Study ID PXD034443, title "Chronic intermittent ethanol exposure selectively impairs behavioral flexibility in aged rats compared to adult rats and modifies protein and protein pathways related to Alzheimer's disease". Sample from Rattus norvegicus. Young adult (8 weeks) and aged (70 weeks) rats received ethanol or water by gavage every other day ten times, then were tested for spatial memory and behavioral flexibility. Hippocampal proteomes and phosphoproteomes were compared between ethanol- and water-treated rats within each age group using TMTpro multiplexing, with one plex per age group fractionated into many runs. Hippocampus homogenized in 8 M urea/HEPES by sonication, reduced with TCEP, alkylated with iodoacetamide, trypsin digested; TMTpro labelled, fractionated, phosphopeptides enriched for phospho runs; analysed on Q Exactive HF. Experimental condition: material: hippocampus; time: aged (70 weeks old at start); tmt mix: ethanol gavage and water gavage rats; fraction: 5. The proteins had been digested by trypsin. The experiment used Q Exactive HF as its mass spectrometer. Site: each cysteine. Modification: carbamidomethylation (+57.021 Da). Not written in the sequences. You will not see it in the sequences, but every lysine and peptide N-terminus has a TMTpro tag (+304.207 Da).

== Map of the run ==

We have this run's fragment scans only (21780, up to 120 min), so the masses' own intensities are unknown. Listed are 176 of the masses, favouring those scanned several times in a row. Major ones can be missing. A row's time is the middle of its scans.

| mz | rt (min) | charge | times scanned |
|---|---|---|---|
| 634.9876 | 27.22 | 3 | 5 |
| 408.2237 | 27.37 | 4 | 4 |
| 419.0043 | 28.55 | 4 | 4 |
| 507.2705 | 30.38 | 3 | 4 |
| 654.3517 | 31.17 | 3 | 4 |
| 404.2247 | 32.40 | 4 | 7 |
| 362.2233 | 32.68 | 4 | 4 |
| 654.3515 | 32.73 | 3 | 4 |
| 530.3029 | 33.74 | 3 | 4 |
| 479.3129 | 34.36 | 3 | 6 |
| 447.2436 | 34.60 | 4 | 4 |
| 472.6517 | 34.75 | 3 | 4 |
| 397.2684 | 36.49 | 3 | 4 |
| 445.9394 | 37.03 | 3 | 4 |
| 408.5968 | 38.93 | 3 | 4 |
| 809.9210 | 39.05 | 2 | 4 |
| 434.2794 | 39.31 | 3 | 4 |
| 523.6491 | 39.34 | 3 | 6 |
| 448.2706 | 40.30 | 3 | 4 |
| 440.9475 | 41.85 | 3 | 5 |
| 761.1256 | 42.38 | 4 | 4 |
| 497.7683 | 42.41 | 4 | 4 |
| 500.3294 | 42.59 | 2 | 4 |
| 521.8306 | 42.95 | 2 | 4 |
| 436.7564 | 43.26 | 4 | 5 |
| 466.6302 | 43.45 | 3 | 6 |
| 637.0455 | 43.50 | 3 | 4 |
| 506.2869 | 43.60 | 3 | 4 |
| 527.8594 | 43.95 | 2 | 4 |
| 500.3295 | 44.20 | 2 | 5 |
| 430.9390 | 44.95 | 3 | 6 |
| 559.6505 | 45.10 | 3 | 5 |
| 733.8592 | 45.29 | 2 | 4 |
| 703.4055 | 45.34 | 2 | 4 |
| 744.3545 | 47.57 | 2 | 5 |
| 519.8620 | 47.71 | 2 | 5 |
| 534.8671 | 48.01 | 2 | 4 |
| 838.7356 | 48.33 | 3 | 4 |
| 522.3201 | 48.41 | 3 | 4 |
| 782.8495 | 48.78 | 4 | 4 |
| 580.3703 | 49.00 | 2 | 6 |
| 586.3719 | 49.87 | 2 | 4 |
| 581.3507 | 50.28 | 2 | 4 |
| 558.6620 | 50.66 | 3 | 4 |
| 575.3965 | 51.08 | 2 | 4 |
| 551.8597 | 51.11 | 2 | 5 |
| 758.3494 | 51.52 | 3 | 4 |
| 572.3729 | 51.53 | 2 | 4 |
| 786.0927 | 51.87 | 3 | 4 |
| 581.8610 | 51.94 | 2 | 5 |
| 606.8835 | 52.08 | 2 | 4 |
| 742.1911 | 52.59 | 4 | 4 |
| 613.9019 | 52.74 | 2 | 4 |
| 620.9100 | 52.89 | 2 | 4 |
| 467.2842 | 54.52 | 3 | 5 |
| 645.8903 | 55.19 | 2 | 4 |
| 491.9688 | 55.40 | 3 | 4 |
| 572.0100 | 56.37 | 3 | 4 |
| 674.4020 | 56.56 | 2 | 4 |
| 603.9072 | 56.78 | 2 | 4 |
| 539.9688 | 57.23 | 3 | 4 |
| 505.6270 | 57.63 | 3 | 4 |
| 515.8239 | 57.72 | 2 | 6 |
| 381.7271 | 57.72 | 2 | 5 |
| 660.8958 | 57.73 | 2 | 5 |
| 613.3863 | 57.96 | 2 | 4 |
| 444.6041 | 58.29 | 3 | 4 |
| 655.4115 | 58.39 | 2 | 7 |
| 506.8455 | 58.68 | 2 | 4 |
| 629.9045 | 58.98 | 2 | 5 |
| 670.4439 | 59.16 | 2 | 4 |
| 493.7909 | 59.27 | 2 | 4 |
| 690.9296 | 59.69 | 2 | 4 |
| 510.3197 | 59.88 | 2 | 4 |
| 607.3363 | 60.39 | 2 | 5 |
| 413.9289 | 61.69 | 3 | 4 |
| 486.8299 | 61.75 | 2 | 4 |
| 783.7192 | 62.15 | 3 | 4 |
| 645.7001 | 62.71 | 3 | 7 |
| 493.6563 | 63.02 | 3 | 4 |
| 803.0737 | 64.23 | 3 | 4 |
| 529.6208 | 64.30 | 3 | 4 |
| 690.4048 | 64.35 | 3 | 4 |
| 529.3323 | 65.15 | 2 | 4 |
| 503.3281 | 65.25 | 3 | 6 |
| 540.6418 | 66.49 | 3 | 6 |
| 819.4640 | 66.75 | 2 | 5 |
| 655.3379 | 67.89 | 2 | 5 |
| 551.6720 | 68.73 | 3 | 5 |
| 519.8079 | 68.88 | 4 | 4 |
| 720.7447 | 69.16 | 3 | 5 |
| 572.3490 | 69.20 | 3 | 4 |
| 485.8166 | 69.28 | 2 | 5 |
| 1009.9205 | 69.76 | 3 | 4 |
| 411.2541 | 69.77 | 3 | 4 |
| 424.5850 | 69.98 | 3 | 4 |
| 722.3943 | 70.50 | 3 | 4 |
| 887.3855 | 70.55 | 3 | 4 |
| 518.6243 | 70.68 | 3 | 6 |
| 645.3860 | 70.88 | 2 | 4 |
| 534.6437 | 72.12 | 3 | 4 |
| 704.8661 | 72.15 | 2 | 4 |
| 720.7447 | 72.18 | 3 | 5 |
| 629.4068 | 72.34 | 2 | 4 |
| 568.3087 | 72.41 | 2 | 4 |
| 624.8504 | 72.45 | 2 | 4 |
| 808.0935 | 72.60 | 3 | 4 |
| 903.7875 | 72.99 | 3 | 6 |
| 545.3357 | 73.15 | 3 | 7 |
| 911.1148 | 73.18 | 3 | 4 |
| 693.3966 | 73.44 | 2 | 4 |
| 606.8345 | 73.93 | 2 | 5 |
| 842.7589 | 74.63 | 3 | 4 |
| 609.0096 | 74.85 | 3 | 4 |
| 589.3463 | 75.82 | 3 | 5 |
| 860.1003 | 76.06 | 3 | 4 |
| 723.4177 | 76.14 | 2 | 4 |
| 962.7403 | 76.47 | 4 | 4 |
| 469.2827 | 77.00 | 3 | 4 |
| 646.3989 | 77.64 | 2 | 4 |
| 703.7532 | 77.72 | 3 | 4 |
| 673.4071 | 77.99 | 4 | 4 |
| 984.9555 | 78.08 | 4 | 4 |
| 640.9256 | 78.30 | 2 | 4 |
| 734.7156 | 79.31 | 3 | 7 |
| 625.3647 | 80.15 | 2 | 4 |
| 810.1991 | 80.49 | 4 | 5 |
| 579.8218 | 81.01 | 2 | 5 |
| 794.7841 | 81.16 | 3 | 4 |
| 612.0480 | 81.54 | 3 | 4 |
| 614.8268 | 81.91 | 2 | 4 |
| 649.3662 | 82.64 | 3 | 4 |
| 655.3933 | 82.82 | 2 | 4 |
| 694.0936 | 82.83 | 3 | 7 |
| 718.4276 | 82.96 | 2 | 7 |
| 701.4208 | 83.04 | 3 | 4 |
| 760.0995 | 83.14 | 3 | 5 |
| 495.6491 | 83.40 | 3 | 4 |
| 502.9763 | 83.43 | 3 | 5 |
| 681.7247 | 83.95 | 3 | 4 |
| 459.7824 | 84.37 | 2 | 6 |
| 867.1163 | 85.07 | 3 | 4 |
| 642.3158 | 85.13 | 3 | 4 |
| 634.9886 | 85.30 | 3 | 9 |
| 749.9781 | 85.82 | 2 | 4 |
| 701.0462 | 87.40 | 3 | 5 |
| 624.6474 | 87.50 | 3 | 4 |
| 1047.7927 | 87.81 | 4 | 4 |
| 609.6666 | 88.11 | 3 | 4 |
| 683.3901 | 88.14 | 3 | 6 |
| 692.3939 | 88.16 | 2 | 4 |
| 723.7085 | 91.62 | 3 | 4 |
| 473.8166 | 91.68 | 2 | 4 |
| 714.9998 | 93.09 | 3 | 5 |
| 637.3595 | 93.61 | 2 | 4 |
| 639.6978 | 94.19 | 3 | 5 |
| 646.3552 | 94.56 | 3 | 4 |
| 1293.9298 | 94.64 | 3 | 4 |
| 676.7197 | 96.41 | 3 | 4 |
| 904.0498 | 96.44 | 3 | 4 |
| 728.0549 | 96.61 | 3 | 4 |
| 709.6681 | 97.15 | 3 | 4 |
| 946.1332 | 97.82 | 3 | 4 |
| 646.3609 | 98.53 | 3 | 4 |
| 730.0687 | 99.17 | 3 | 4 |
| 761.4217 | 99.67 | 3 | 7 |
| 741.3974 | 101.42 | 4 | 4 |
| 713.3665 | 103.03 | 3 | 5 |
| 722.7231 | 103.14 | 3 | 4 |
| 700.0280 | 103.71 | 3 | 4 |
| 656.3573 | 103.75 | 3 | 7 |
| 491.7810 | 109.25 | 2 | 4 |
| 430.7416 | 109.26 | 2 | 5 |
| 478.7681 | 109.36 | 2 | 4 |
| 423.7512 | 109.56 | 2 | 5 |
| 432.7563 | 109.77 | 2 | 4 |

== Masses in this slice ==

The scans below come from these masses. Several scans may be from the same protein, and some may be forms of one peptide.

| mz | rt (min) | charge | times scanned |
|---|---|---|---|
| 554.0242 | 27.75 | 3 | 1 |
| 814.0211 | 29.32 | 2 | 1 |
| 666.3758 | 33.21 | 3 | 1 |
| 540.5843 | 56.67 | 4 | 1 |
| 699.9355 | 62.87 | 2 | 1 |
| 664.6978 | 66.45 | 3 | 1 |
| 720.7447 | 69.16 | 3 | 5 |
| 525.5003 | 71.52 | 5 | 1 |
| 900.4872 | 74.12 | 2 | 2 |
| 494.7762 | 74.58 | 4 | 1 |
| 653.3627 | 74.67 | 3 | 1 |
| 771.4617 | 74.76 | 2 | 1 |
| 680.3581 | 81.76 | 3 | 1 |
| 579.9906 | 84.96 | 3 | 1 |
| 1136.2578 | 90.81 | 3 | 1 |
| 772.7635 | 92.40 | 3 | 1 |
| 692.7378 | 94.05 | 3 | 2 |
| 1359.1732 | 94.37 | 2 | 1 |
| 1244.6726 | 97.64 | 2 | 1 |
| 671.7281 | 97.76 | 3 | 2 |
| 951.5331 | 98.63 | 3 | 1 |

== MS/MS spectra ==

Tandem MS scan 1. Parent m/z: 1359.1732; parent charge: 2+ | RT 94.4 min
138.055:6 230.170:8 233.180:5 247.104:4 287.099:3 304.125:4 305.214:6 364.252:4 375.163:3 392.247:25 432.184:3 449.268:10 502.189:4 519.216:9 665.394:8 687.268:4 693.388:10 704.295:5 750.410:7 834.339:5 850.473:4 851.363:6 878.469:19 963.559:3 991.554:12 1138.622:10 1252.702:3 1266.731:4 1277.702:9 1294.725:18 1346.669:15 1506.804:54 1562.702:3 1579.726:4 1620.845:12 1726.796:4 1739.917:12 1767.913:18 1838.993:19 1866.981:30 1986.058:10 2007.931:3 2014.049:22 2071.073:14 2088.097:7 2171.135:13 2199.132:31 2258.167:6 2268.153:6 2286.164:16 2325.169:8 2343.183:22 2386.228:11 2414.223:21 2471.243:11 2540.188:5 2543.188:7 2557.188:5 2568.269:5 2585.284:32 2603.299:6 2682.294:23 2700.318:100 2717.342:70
Candidates:
1. SGPFGQIFRPDNFVFGQSGAGNN | very high
Marked peaks: 2717.34 -> precursor; 1506.80 -> b11; 2585.28 -> b22; 2199.13 -> b17; 1866.98 -> b14; 392.25 -> b1; 2014.05 -> b15; 2343.18 -> b19; 2414.22 -> b20; 1838.99 -> a14; 878.47 -> b6; 1294.73 -> b9; 1767.91 -> b13; 2286.16 -> b18; 2071.07 -> b16; 2171.14 -> a17; 1739.92 -> a13; 991.55 -> b7; 1620.85 -> b12; 2471.24 -> b21; 2386.23 -> a20; 693.39 -> b4; 449.27 -> b2; 1138.62 -> b8; 1986.06 -> a15; 1277.70 -> b9-NH3; 519.22 -> y6; 2325.17 -> b19-H2O; 665.39 -> a4; 750.41 -> b5; 851.36 -> y9; 2258.17 -> a18; 305.21 -> tag ion; 2268.15 -> b18-H2O; 2568.27 -> b22-NH3; 834.34 -> y9-NH3; 704.30 -> y8; 1726.80 -> y16; 502.19 -> y6-NH3; 364.25 -> a1; 687.27 -> y8-NH3; 1579.73 -> y15; 850.47 -> a6; 1266.73 -> a9; 247.10 -> y2; 304.13 -> y3; 287.10 -> y3-NH3; 375.16 -> y4; 2007.93 -> y19-NH3; 1562.70 -> y15-NH3; 432.18 -> y5; 963.56 -> a7

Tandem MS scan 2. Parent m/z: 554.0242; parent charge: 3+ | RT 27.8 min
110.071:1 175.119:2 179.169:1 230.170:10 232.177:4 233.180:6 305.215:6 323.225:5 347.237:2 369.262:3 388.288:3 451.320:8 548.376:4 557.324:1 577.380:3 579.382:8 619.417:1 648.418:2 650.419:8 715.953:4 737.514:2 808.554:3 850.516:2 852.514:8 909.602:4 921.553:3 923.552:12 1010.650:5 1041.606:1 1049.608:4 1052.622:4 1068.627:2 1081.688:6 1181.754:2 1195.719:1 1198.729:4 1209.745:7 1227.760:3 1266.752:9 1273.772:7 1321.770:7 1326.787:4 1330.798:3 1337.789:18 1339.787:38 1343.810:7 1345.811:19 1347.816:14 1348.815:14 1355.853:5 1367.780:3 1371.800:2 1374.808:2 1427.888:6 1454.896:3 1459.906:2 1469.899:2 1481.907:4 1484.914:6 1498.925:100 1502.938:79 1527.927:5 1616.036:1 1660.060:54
Candidates:
1. KATTAQK | high
Marked peaks: 1660.06 -> precursor; 923.55 -> y6; 579.38 -> y2; 650.42 -> y3; 852.51 -> y5; 451.32 -> y1; 1209.75 -> b6; 305.22 -> tag ion; 1081.69 -> b5; 1010.65 -> b4; 909.60 -> b3; 808.55 -> b2; 369.26 -> b1^2+; 737.51 -> b1; 1181.75 -> a6

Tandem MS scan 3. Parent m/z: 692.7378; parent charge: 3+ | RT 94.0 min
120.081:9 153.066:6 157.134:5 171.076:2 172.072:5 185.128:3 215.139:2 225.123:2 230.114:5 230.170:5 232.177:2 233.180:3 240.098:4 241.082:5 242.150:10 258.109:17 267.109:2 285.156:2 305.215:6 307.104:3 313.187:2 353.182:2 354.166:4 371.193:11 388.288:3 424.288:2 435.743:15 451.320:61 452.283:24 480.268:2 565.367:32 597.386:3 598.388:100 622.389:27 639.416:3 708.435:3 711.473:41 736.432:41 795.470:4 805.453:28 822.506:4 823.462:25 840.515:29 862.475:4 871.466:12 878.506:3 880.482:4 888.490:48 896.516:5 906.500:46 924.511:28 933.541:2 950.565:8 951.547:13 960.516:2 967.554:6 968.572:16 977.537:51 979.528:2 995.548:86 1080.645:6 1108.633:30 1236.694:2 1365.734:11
Candidates:
1. FIGNSTAIQELFK | very high
Marked peaks: 598.39 -> y2; 995.55 -> b7; 451.32 -> y1; 977.54 -> b7-H2O; 906.50 -> b6-H2O; 711.47 -> y3; 736.43 -> b4; 565.37 -> b2; 1108.63 -> b8; 840.52 -> y4; 924.51 -> b6; 805.45 -> b5-H2O; 622.39 -> b3; 823.46 -> b5; 452.28 -> b1; 258.11 -> internal QE; 968.57 -> y5; 951.55 -> y5-NH3; 1365.73 -> b10; 371.19 -> internal IQE; 242.15 -> internal IQ; 120.08 -> immonium F; 950.57 -> y5-H2O; 305.22 -> tag ion; 967.55 -> a7; 172.07 -> internal GN; 157.13 -> internal AI-CO; 230.11 -> internal QE-CO; 896.52 -> a6; 240.10 -> internal QE-H2O; 822.51 -> y4-H2O; 795.47 -> a5; 185.13 -> internal AI; 708.44 -> a4; 424.29 -> a1; 1236.69 -> b9; 353.18 -> internal IQE-H2O; 285.16 -> internal IGN; 313.19 -> internal AIQ

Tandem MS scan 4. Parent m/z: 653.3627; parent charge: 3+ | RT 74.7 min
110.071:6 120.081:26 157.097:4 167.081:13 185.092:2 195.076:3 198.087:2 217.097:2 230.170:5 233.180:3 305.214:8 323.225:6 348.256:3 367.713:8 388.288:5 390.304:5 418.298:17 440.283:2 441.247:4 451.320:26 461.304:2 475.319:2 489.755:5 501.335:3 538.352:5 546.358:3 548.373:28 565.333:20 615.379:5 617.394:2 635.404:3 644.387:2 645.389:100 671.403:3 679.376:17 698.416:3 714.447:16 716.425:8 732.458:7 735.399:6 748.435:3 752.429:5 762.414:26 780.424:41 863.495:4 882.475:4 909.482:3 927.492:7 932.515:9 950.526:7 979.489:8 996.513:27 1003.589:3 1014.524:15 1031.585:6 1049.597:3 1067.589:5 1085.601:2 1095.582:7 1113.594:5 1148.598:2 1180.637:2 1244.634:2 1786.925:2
Candidates:
1. IM[+15.9949]NTFSVMPS[-18.0106]PK | low
2. IM[+15.9949]NTFS[-18.0106]VMPSPK | very low
Marked peaks (first sequence): 780.42 -> b4; 548.37 -> y2; 996.51 -> b6-H2O; 451.32 -> y1; 762.41 -> b4-H2O; 120.08 -> immonium F; 565.33 -> b2; 418.30 -> b1; 679.38 -> b3; 714.45 -> y4; 1014.52 -> b6; 167.08 -> internal PS[-18.0106]; 716.43 -> b4-CH4SO; 305.21 -> tag ion; 950.53 -> b6-CH4SO; 1095.58 -> b7-H2O; 927.49 -> b5; 1031.59 -> y7; 615.38 -> b3-CH4SO; 1113.59 -> b7; 752.43 -> a4; 390.30 -> a1; 863.50 -> b5-CH4SO; 909.48 -> b5-H2O; 1049.60 -> b7-CH4SO; 501.34 -> b2-CH4SO; 1180.64 -> b8-CH4SO; 617.39 -> y3; 1085.60 -> a7; 1244.63 -> b8

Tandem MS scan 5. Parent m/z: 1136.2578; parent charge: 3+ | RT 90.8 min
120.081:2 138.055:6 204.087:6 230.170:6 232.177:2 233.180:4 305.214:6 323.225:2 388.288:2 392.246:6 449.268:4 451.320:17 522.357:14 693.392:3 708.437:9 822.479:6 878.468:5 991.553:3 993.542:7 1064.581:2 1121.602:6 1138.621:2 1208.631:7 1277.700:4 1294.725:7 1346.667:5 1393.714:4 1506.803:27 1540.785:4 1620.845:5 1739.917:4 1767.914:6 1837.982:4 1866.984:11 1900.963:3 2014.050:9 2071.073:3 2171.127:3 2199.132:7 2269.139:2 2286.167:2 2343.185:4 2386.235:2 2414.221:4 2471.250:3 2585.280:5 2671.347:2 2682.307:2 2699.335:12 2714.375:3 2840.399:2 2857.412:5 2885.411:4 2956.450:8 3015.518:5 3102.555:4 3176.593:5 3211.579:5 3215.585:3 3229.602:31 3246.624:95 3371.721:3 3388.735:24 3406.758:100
Compared with scan 1, the neutral mass is about 689.42 Da heavier. Recurring here: scan 1's b15, b16, b17, b18, b19, b20, b21 and b22. Shifted by that mass: scan 1's y3 to 993.54 (y6 here), y4 to 1064.58 (y7 here), y5 to 1121.60 (y8 here), y6 to 1208.63 (y9 here), y8 to 1393.71 (y11 here).
Candidates:
1. SGPFGQIFRPDNFVFGQSGAGNNWAK | very high
Marked peaks: 3406.76 -> precursor; 1506.80 -> b11; 451.32 -> y1; 522.36 -> y2; 2699.34 -> b23; 1866.98 -> b14; 2014.05 -> b15; 708.44 -> y3; 2956.45 -> b25; 2199.13 -> b17; 993.54 -> y6; 1208.63 -> y9; 1294.73 -> b9; 1767.91 -> b13; 822.48 -> y4; 392.25 -> b1; 305.21 -> tag ion; 1121.60 -> y8; 2585.28 -> b22; 1620.85 -> b12; 878.47 -> b6; 2857.41 -> a24; 3015.52 -> y25; 1393.71 -> y11; 2885.41 -> b24; 1540.79 -> y12; 1277.70 -> b9-NH3; 2414.22 -> b20; 449.27 -> b2; 2343.19 -> b19; 1739.92 -> a13; 2071.07 -> b16; 991.55 -> b7; 2471.25 -> b21; 693.39 -> b4; 2171.13 -> a17; 2714.38 -> y22; 1900.96 -> y15; 1138.62 -> b8; 2386.24 -> a20; 2286.17 -> b18; 1064.58 -> y7; 2682.31 -> b23-NH3; 2671.35 -> a23; 2269.14 -> y18; 120.08 -> immonium F

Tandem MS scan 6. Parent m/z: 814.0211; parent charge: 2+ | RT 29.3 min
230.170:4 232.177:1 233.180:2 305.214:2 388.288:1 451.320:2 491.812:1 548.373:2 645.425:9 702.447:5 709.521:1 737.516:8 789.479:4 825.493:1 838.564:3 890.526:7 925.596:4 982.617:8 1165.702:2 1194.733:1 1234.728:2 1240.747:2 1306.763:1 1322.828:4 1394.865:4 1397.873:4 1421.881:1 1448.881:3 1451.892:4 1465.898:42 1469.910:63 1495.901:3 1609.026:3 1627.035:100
Candidates:
1. KTSGPPK | very high
Marked peaks: 1627.04 -> precursor; 645.43 -> y3; 982.62 -> b4; 737.52 -> b1; 890.53 -> y6; 702.45 -> y4; 789.48 -> y5; 925.60 -> b3; 838.56 -> b2; 548.37 -> y2; 305.21 -> tag ion; 451.32 -> y1; 491.81 -> b4^2+; 709.52 -> a1

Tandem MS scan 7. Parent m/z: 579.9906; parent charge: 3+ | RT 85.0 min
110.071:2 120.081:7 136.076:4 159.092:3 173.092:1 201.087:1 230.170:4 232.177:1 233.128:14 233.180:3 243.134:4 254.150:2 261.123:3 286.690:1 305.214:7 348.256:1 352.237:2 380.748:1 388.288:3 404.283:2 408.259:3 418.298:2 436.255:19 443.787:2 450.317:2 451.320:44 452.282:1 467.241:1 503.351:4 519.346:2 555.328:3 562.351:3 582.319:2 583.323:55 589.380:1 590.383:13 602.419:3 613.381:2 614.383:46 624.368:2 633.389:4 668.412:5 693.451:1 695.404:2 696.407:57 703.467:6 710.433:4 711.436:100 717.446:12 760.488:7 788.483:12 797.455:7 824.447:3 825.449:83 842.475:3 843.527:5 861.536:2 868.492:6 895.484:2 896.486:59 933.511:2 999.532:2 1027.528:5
Candidates:
1. MFLEAMPYK | very high
Marked peaks: 711.44 -> y3; 825.45 -> b4; 896.49 -> b5; 696.41 -> b3; 583.32 -> b2; 614.38 -> y2; 451.32 -> y1; 436.26 -> b1; 233.13 -> internal PY-CO; 120.08 -> immonium F; 797.46 -> a4; 305.21 -> tag ion; 868.49 -> a5; 1027.53 -> b6; 668.41 -> a3; 136.08 -> immonium Y; 243.13 -> internal LE; 555.33 -> a2; 842.48 -> y4; 261.12 -> internal PY; 408.26 -> a1; 999.53 -> a6; 173.09 -> internal EA-CO; 201.09 -> internal EA

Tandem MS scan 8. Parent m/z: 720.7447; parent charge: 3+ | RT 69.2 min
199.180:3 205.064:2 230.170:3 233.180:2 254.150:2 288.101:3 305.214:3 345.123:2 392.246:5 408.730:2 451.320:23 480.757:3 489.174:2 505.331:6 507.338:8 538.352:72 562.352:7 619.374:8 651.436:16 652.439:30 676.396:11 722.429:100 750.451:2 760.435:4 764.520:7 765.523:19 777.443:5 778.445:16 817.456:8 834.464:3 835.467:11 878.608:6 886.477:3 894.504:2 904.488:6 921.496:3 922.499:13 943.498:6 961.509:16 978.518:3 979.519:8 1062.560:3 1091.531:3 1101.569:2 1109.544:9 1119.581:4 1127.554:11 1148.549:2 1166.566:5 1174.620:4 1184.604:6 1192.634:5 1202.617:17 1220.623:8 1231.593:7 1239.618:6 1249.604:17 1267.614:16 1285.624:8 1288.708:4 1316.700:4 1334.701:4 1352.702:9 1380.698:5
Candidates:
1. SLGGGTGSGM[+15.9949]GTLLISK | very high
Marked peaks: 538.35 -> y2; 451.32 -> y1; 651.44 -> y3; 676.40 -> b5; 619.37 -> b4; 562.35 -> b3; 764.52 -> y4; 505.33 -> b2; 777.44 -> b6; 392.25 -> b1; 305.21 -> tag ion; 921.50 -> b8; 834.46 -> b7; 978.52 -> b9

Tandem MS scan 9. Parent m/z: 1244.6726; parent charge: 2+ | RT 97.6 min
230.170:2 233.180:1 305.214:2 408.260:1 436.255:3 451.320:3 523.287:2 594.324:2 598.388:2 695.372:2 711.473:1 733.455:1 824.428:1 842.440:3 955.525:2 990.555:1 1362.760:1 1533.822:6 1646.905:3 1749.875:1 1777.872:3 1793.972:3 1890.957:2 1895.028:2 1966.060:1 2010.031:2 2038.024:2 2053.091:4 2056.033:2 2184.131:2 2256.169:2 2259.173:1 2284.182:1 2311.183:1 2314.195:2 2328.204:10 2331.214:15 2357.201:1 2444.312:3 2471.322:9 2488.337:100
Relative to scan 3, this peptide measures about 412.14 Da heavier. Recurring here: scan 3's y1, y2 and y3. Shifted by that mass: scan 3's b10 to 1777.87 (b14 here).
Candidates:
1. MSATFIGNSTAIQELFK with a sodium ion in place of a proton (+21.982 Da) (unlocalised) | high
Marked peaks: 2488.34 -> precursor; 1533.82 -> y11; 2053.09 -> y16; 1777.87 -> b14; 436.26 -> b1; 451.32 -> y1; 1646.91 -> y12; 842.44 -> b5; 1793.97 -> y13; 955.53 -> b6; 695.37 -> b4; 2038.02 -> b16; 1890.96 -> b15; 594.32 -> b3; 1895.03 -> y14; 598.39 -> y2; 305.21 -> tag ion; 2010.03 -> a16; 523.29 -> b2; 1966.06 -> y15; 1362.76 -> y9; 1749.88 -> a14; 711.47 -> y3; 990.56 -> y5; 824.43 -> b5-H2O; 408.26 -> a1

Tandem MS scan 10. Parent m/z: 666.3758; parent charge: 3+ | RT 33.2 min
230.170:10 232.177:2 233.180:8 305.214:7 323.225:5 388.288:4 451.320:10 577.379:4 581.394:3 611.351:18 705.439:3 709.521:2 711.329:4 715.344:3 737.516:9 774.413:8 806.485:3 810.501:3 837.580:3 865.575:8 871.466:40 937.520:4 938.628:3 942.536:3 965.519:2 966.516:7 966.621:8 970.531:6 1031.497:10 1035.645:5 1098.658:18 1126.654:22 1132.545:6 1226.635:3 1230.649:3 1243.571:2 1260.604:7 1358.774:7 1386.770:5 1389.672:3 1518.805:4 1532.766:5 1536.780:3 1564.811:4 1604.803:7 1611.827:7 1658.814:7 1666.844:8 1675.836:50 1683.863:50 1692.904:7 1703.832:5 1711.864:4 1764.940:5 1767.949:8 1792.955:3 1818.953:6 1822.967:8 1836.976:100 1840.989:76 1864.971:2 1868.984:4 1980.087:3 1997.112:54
Candidates:
1. KQTCPYCK | very high
Marked peaks: 1997.11 -> precursor; 871.47 -> y4; 1126.65 -> b4; 1098.66 -> a4; 611.35 -> y2; 451.32 -> y1; 1031.50 -> y5; 737.52 -> b1; 966.62 -> b3; 865.58 -> b2; 774.41 -> y3; 305.21 -> tag ion; 1358.77 -> a6; 1260.60 -> y7; 1132.55 -> y6; 1386.77 -> b6; 837.58 -> a2; 938.63 -> a3; 1243.57 -> y7-NH3; 709.52 -> a1

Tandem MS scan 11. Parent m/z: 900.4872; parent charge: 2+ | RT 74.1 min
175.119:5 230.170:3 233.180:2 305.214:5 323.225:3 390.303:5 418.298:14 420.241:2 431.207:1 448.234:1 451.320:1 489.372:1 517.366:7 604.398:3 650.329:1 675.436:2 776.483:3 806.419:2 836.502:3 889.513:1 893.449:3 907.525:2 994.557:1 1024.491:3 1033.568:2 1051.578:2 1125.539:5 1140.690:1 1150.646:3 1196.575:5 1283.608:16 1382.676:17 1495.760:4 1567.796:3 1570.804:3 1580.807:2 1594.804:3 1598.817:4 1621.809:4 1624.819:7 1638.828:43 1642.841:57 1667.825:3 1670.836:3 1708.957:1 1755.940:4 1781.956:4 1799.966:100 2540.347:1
Candidates:
1. LVSATMSGVTTCLR | very high
Marked peaks: 1799.97 -> precursor; 1382.68 -> y13; 1283.61 -> y12; 418.30 -> b1; 517.37 -> b2; 390.30 -> a1; 1125.54 -> y10; 1196.58 -> y11; 305.21 -> tag ion; 175.12 -> y1; 1024.49 -> y9; 604.40 -> b3; 776.48 -> b5; 893.45 -> y8; 1150.65 -> b9; 1051.58 -> b8; 675.44 -> b4; 806.42 -> y7; 1033.57 -> b8-H2O; 907.53 -> b6; 994.56 -> b7; 431.21 -> y3-NH3; 489.37 -> a2; 889.51 -> b6-H2O; 650.33 -> y5; 448.23 -> y3

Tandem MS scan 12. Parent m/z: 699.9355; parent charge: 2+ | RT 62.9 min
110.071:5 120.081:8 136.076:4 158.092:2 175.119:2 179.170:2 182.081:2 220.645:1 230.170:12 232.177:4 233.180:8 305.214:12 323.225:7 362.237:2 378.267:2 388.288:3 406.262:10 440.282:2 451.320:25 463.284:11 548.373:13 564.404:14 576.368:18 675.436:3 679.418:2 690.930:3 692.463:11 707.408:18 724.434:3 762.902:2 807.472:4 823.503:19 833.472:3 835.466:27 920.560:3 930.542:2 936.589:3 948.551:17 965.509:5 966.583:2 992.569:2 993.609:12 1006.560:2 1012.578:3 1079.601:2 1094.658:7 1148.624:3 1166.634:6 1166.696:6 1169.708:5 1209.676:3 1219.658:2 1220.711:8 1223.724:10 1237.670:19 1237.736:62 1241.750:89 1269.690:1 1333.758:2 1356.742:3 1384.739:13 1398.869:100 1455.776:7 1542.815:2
Candidates:
1. TGIMQLK | very high
Marked peaks: 1398.87 -> precursor; 835.47 -> b5; 451.32 -> y1; 823.50 -> y4; 576.37 -> b3; 707.41 -> b4; 948.55 -> b6; 564.40 -> y2; 548.37 -> a3; 305.21 -> tag ion; 993.61 -> y6; 692.46 -> y3; 463.28 -> b2; 406.26 -> b1; 807.47 -> a5; 675.44 -> y3-NH3; 920.56 -> a6; 690.93 -> precursor-H2O^2+; 936.59 -> y5; 930.54 -> b6-H2O; 679.42 -> a4; 378.27 -> a1

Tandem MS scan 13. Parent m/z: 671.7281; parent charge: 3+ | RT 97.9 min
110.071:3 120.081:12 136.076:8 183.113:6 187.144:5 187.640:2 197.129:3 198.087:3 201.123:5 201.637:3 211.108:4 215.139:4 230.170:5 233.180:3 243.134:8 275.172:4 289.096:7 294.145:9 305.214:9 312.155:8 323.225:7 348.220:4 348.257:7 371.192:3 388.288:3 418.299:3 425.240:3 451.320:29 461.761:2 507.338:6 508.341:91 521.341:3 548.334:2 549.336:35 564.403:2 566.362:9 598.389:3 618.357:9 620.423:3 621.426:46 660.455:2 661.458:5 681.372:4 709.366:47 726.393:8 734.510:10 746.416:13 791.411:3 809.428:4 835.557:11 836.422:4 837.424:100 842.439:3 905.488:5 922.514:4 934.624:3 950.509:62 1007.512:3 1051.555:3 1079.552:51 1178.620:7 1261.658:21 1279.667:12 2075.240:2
Candidates:
1. PFCQLEVTLLGK | very high
Marked peaks: 837.42 -> b4; 508.34 -> y2; 950.51 -> b5; 1079.55 -> b6; 709.37 -> b3; 621.43 -> y3; 549.34 -> b2; 451.32 -> y1; 1261.66 -> b8-H2O; 1279.67 -> b8; 120.08 -> immonium F; 835.56 -> y5; 734.51 -> y4; 305.21 -> tag ion; 243.13 -> internal LE; 289.10 -> internal CQ; 1178.62 -> b7; 183.11 -> internal VT-H2O; 201.12 -> internal VT; 187.14 -> internal TL-CO; 922.51 -> a5; 681.37 -> a3; 215.14 -> internal TL; 809.43 -> a4; 1051.56 -> a6; 934.62 -> y6; 371.19 -> internal QLE; 521.34 -> a2; 197.13 -> internal TL-H2O

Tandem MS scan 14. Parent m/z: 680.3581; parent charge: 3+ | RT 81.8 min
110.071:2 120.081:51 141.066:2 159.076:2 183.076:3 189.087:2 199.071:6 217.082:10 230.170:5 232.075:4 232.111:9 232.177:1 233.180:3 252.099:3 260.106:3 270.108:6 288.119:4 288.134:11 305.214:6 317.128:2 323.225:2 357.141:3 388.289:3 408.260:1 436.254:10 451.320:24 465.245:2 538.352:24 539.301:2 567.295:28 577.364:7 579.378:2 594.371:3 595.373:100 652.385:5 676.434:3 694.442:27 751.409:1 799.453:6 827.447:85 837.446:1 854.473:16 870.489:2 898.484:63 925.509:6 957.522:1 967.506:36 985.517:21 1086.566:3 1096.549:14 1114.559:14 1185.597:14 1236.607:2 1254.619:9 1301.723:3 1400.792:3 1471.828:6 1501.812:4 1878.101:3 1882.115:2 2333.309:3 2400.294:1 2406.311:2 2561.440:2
Candidates:
1. MMLFASEACVGSK | very high
Marked peaks: 595.37 -> y3; 827.45 -> b4; 898.48 -> b5; 120.08 -> immonium F; 967.51 -> b6-H2O; 567.30 -> b2; 694.44 -> y4; 538.35 -> y2; 451.32 -> y1; 985.52 -> b6; 854.47 -> y5; 1096.55 -> b7-H2O; 1114.56 -> b7; 1185.60 -> b8; 436.25 -> b1; 217.08 -> internal SE; 232.11 -> internal CV-CO; 577.36 -> y3-H2O; 305.21 -> tag ion; 925.51 -> y6; 799.45 -> a4; 199.07 -> internal SE-H2O; 270.11 -> internal ASE-H2O; 652.39 -> a3; 288.12 -> internal ASE; 232.08 -> internal AC; 1086.57 -> a7; 260.11 -> internal CV; 676.43 -> y4-H2O; 189.09 -> internal SE-CO; 141.07 -> internal AS-H2O; 870.49 -> a5; 159.08 -> internal AS; 317.13 -> internal CVG; 539.30 -> a2; 408.26 -> a1; 837.45 -> y5-NH3; 957.52 -> a6

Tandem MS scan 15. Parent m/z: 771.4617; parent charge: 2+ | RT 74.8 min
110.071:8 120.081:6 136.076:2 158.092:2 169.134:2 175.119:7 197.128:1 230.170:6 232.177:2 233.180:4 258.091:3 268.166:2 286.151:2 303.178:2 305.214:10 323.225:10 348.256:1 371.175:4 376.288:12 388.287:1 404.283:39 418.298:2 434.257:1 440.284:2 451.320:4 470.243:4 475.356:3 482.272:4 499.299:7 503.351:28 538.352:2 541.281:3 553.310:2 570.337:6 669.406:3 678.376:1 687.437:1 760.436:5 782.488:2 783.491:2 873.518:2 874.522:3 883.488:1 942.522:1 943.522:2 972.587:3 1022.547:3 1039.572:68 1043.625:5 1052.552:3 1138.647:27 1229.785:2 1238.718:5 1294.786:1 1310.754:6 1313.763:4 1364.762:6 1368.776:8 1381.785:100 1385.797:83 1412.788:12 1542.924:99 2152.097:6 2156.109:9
Candidates:
1. VVPCLVAPVAGR | very high
Marked peaks: 1039.57 -> y10; 404.28 -> b1; 503.35 -> b2; 1138.65 -> y11; 376.29 -> a1; 305.21 -> tag ion; 499.30 -> y5; 175.12 -> y1; 570.34 -> y6; 1043.63 -> b7; 760.44 -> b4; 470.24 -> internal VPCL; 482.27 -> y5-NH3; 371.18 -> internal PCL; 541.28 -> internal PCLVA; 1022.55 -> y10-NH3; 669.41 -> y7; 475.36 -> a2; 972.59 -> b6; 873.52 -> b5; 268.17 -> internal VAP; 286.15 -> y3-NH3; 553.31 -> y6-NH3; 782.49 -> y8; 158.09 -> y1-NH3; 303.18 -> y3; 942.52 -> y9

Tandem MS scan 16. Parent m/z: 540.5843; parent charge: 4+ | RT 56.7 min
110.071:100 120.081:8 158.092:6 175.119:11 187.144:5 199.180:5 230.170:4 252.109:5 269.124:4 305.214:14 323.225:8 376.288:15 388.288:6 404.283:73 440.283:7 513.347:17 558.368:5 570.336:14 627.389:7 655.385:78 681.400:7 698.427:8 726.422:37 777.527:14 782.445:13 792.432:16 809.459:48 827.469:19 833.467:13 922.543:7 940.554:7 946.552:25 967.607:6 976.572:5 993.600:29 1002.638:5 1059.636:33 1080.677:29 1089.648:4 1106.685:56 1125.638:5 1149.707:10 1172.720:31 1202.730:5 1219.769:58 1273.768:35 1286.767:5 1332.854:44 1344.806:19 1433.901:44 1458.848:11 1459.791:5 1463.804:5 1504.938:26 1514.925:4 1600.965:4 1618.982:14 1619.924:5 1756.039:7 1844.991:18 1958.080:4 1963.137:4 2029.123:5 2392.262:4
Candidates:
1. VHNATLILSEGLKR | very high
Marked peaks: 110.07 -> immonium H; 655.39 -> b3; 404.28 -> b1; 1219.77 -> y8; 1106.69 -> y7; 809.46 -> b5-H2O; 1433.90 -> y10; 1332.85 -> y9; 726.42 -> b4; 993.60 -> y6; 1504.94 -> y11; 827.47 -> b5; 513.35 -> a2; 376.29 -> a1; 1618.98 -> y12; 305.21 -> tag ion; 777.53 -> y4; 175.12 -> y1; 698.43 -> a4; 940.55 -> b6; 922.54 -> b6-H2O; 1756.04 -> y13; 158.09 -> y1-NH3; 976.57 -> y6-NH3; 252.11 -> internal HN; 1600.97 -> y12-H2O

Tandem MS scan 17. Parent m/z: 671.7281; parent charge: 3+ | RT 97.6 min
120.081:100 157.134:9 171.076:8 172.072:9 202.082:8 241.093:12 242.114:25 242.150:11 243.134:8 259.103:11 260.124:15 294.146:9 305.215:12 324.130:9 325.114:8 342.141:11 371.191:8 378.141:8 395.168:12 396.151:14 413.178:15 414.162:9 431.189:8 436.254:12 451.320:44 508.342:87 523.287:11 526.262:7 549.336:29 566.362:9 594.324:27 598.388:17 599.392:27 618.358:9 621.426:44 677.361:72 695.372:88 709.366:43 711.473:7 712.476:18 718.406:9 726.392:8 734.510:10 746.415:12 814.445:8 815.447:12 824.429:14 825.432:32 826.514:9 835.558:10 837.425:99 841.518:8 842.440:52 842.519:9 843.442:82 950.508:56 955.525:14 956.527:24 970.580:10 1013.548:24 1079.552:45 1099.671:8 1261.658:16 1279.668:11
The same precursor as scan 13 and at about the same time. Shared peaks include scan 13's b5, b6, b8, y1, y2, y3, y4 and y5.
Candidates:
1. PFCQLEVTLLGK | very high
Marked peaks: 120.08 -> immonium F; 837.43 -> b4; 508.34 -> y2; 950.51 -> b5; 1079.55 -> b6; 621.43 -> y3; 451.32 -> y1; 709.37 -> b3; 549.34 -> b2; 1261.66 -> b8-H2O; 305.22 -> tag ion; 242.15 -> internal QL; 1279.67 -> b8; 835.56 -> y5; 734.51 -> y4; 371.19 -> internal QLE; 243.13 -> internal LE

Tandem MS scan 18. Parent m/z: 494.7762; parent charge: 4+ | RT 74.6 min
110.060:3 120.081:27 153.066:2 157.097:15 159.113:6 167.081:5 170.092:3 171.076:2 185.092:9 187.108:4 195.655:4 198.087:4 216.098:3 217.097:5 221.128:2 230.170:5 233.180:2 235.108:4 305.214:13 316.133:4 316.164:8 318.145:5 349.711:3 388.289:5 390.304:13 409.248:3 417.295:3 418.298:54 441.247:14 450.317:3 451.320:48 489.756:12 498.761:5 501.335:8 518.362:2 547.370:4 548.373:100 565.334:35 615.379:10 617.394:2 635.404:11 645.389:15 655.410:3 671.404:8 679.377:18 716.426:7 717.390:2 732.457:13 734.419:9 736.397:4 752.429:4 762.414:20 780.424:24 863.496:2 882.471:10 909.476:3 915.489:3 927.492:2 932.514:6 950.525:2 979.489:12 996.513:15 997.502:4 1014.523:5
Candidates:
1. IM[+15.9949]NTFSVMPSPK | very high
Marked peaks: 548.37 -> y2; 418.30 -> b1; 451.32 -> y1; 565.33 -> b2; 120.08 -> immonium F; 780.42 -> b4; 762.41 -> b4-H2O; 679.38 -> b3; 157.10 -> internal PS-CO; 996.51 -> b6-H2O; 390.30 -> a1; 305.21 -> tag ion; 732.46 -> y4; 635.40 -> y3; 615.38 -> b3-CH4SO; 185.09 -> internal PS; 501.34 -> b2-CH4SO; 716.43 -> b4-CH4SO; 159.11 -> internal SV-CO; 217.10 -> internal FS-H2O; 1014.52 -> b6; 167.08 -> internal PS-H2O; 198.09 -> internal NT-H2O; 187.11 -> internal SV; 316.13 -> internal MPS; 235.11 -> internal FS; 997.50 -> b6-NH3; 752.43 -> a4; 909.48 -> b5-H2O; 216.10 -> internal NT; 617.39 -> y3-H2O; 927.49 -> b5; 863.50 -> y5; 950.53 -> b6-CH4SO

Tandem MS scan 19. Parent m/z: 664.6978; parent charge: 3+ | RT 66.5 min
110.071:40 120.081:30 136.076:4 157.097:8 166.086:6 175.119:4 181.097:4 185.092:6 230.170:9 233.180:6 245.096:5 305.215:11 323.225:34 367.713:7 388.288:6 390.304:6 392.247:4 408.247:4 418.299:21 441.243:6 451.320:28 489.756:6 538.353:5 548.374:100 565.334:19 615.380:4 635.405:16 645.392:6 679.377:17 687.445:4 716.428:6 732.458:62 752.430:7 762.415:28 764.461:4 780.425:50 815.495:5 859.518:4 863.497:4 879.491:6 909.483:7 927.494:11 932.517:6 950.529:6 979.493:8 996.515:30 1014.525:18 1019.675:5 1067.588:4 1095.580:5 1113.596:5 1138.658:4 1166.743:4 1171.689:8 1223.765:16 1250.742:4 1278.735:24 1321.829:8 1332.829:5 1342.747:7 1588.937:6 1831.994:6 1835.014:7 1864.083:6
Relative to scan 18, this peptide measures about 16.00 Da heavier. Shared peaks include that scan's b3, b4, b5, b6, y1, y2, y3 and y4. Shifted by that mass: scan 18's y5 to 879.49.
Candidates:
1. IM[+15.9949]NTFSVM[+15.9949]PSPK | very high
Marked peaks: 548.37 -> y2; 732.46 -> y4; 780.43 -> b4; 120.08 -> immonium F; 996.52 -> b6-H2O; 451.32 -> y1; 762.42 -> b4-H2O; 418.30 -> b1; 565.33 -> b2; 1014.53 -> b6; 679.38 -> b3; 635.41 -> y3; 305.22 -> tag ion; 927.49 -> b5; 157.10 -> internal PS-CO; 752.43 -> a4; 909.48 -> b5-H2O; 716.43 -> b4-CH4SO; 390.30 -> a1; 950.53 -> b6-CH4SO; 185.09 -> internal PS; 879.49 -> y5; 815.50 -> y5-CH4SO; 245.10 -> internal M[+15.9949]P; 1113.60 -> b7; 1095.58 -> b7-H2O; 863.50 -> b5-CH4SO; 615.38 -> b3-CH4SO

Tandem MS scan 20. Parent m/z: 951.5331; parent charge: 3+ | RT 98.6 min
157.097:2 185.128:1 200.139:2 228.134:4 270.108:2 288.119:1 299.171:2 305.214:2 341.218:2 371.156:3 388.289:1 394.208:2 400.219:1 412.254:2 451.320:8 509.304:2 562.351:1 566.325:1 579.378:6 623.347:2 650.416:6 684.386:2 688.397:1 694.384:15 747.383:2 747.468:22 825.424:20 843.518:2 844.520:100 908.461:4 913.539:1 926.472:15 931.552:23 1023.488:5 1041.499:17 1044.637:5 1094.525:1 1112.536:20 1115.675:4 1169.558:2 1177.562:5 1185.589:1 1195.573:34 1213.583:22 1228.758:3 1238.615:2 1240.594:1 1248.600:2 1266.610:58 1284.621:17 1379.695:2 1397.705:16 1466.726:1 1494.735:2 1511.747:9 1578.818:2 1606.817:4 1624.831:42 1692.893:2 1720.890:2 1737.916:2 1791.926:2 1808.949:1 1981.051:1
Candidates:
1. GFGGAMTDATALNILALSPPAQK | very high
Marked peaks: 844.52 -> y5; 1266.61 -> b11-H2O; 1624.83 -> b14; 1195.57 -> b10-H2O; 931.55 -> y6; 747.47 -> y4; 1213.58 -> b10; 1112.54 -> b9; 825.42 -> b6; 1041.50 -> b8; 1284.62 -> b11; 1397.71 -> b12; 926.47 -> b7; 694.38 -> b5; 1511.75 -> b13; 451.32 -> y1; 650.42 -> y3; 579.38 -> y2; 1044.64 -> y7; 1023.49 -> b8-H2O; 1115.68 -> y8; 228.13 -> internal LN; 908.46 -> b7-H2O; 1606.82 -> b14-H2O; 1228.76 -> y9; 341.22 -> internal LNI; 623.35 -> b4; 200.14 -> internal LN-CO; 1379.70 -> b12-H2O; 509.30 -> b2; 1720.89 -> b15-NH3; 299.17 -> internal ALN; 412.25 -> internal ALNI; 270.11 -> internal TDA-H2O; 1737.92 -> b15; 394.21 -> internal PPAQ; 1791.93 -> b16-NH3; 305.21 -> tag ion; 1185.59 -> a10; 562.35 -> y2-NH3; 400.22 -> internal TALN; 185.13 -> internal AL; 1094.53 -> b9-H2O; 566.33 -> b3; 288.12 -> internal TDA; 913.54 -> y6-H2O; 1808.95 -> b16

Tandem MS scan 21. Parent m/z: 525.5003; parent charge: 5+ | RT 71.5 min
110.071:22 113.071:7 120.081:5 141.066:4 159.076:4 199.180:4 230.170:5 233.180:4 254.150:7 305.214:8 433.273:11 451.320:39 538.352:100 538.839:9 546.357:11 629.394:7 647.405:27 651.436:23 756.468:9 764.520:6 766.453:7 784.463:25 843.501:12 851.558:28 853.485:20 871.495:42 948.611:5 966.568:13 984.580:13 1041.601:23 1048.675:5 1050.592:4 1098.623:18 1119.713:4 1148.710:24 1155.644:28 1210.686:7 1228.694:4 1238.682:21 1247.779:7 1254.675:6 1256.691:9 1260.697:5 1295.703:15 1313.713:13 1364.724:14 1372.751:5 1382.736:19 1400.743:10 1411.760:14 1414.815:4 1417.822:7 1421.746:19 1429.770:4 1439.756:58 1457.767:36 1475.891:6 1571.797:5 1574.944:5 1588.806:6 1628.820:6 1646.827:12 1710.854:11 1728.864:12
Compared with scan 8, the neutral mass is about 463.25 Da heavier. Recurring here: scan 8's y1, y2, y3 and y4.
Candidates:
1. QLTHSLGGGTGSGMGTLLISK | very high
Marked peaks: 538.35 -> y2; 1439.76 -> b13-H2O; 871.50 -> b5; 451.32 -> y1; 1457.77 -> b13; 1155.64 -> b9; 647.41 -> b3; 784.46 -> b4; 1148.71 -> y8-H2O; 651.44 -> y3; 1041.60 -> b7; 110.07 -> immonium H; 1238.68 -> b10-H2O; 853.49 -> b5-H2O; 1382.74 -> b12-H2O; 1098.62 -> b8; 1295.70 -> b11-H2O; 1313.71 -> b11; 984.58 -> b6; 966.57 -> b6-H2O; 1728.86 -> b16-H2O; 843.50 -> a5; 546.36 -> b2; 433.27 -> b1; 1400.74 -> b12; 1256.69 -> b10; 756.47 -> a4; 305.21 -> tag ion; 766.45 -> b4-H2O; 629.39 -> b3-H2O; 1588.81 -> b14; 764.52 -> y4; 1372.75 -> a12; 141.07 -> internal GT-H2O; 159.08 -> internal GT; 1228.69 -> a10; 1429.77 -> a13

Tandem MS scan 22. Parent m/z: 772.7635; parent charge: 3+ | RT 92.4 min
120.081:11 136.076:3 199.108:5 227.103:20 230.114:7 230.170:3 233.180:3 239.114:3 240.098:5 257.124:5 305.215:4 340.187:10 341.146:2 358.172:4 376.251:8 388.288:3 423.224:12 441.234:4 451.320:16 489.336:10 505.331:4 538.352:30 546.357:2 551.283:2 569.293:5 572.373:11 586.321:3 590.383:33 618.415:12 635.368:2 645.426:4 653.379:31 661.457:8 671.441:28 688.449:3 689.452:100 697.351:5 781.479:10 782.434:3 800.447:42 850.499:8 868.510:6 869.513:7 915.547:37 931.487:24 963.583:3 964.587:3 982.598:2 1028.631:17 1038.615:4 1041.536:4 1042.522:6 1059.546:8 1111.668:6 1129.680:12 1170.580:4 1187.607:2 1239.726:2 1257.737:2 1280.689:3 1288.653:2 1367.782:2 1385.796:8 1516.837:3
Candidates:
1. ALTVPELTQQMFDSK | very high
Marked peaks: 689.45 -> b4; 800.45 -> y4; 915.55 -> b6; 590.38 -> b3; 653.38 -> y3; 538.35 -> y2; 671.44 -> b4-H2O; 931.49 -> y5; 227.10 -> internal PE; 1028.63 -> b7; 451.32 -> y1; 1129.68 -> b8; 572.37 -> b3-H2O; 120.08 -> immonium F; 489.34 -> b2; 340.19 -> internal PEL; 1385.80 -> b10; 661.46 -> a4; 376.25 -> b1; 1059.55 -> y6; 230.11 -> internal TQ; 1042.52 -> y6-NH3; 1111.67 -> b8-H2O; 257.12 -> internal QQ; 697.35 -> internal PELTQQ; 199.11 -> internal PE-CO; 569.29 -> internal PELTQ; 358.17 -> internal TQQ; 305.22 -> tag ion; 441.23 -> internal PELT; 1170.58 -> y7-NH3; 1041.54 -> y6-H2O; 782.43 -> y4-H2O; 1516.84 -> b11; 635.37 -> y3-H2O; 1257.74 -> b9; 1367.78 -> b10-H2O; 1288.65 -> y8; 1187.61 -> y7; 1239.73 -> b9-H2O

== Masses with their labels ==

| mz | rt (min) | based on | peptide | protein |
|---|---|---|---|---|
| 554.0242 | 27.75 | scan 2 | KATTAQK | Ptpn2 |
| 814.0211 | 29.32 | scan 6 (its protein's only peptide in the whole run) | KTSGPPK | Crip2 (rests on one peptide) |
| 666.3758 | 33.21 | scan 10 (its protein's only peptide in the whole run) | KQTCPYCK | Rnf121 (rests on one peptide) |
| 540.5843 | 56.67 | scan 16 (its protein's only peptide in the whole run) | VHNATLILSEGLKR | Gldc (rests on one peptide) |
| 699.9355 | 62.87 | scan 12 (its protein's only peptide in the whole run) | TGIMQLK | Phka1 (rests on one peptide) |
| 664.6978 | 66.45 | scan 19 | IM[+15.9949]NTFSVM[+15.9949]PSPK | Tubb2a (or a close relative) |
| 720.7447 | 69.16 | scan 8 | SLGGGTGSGM[+15.9949]GTLLISK | Tubb2a (or a close relative) |
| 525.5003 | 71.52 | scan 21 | QLTHSLGGGTGSGMGTLLISK | Tubb2a (or a close relative) |
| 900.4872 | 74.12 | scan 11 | LVSATMSGVTTCLR | Tubb2a (or a close relative) |
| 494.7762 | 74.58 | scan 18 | IM[+15.9949]NTFSVMPSPK | Tubb2a (or a close relative) |
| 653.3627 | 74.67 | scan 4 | IM[+15.9949]NTFSVMPS[-18.0106]PK (only a guess) | Tubb2a (or a close relative), if the peptide is right |
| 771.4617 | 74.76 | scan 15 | VVPCLVAPVAGR | Flnb |
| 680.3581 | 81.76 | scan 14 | MMLFASEACVGSK | Gba1 |
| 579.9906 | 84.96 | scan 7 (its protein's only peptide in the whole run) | MFLEAMPYK | Rabgef1 (rests on one peptide) |
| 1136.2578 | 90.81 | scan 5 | SGPFGQIFRPDNFVFGQSGAGNNWAK | Tubb2a (or a close relative) |
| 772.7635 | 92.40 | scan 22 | ALTVPELTQQMFDSK | Tubb2a (or a close relative) |
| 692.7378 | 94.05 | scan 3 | FIGNSTAIQELFK | Tubb2a (or a close relative) |
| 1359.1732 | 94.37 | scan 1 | SGPFGQIFRPDNFVFGQSGAGNN | Tubb2a (or a close relative) |
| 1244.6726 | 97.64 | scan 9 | MSATFIGNSTAIQELFK and a sodium ion in place of a proton (+21.982 Da), position not fixed by the fragments | Tubb2a (or a close relative) |
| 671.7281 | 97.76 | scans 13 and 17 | PFCQLEVTLLGK | Cul5 |
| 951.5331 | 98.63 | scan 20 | GFGGAMTDATALNILALSPPAQK | Gba1 |

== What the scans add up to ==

- Scans 1, 3, 5, 8, 9, 11, 18, 19, 21 and 22: 9 peptides of Tubulin beta-2A chain (Tubb2a, P85108). These scans cover residues 78-103, 134-154, 163-174, 228-241, 283-297 and 363-379 of its 445 residues. Each could also come from a close relative. Scan 4 may belong here too.
- Scans 14 and 20: 2 peptides of Glucosylceramidase (Gba1, B2RYC9). These scans cover residues 99-121 and 352-364 of its 515 residues.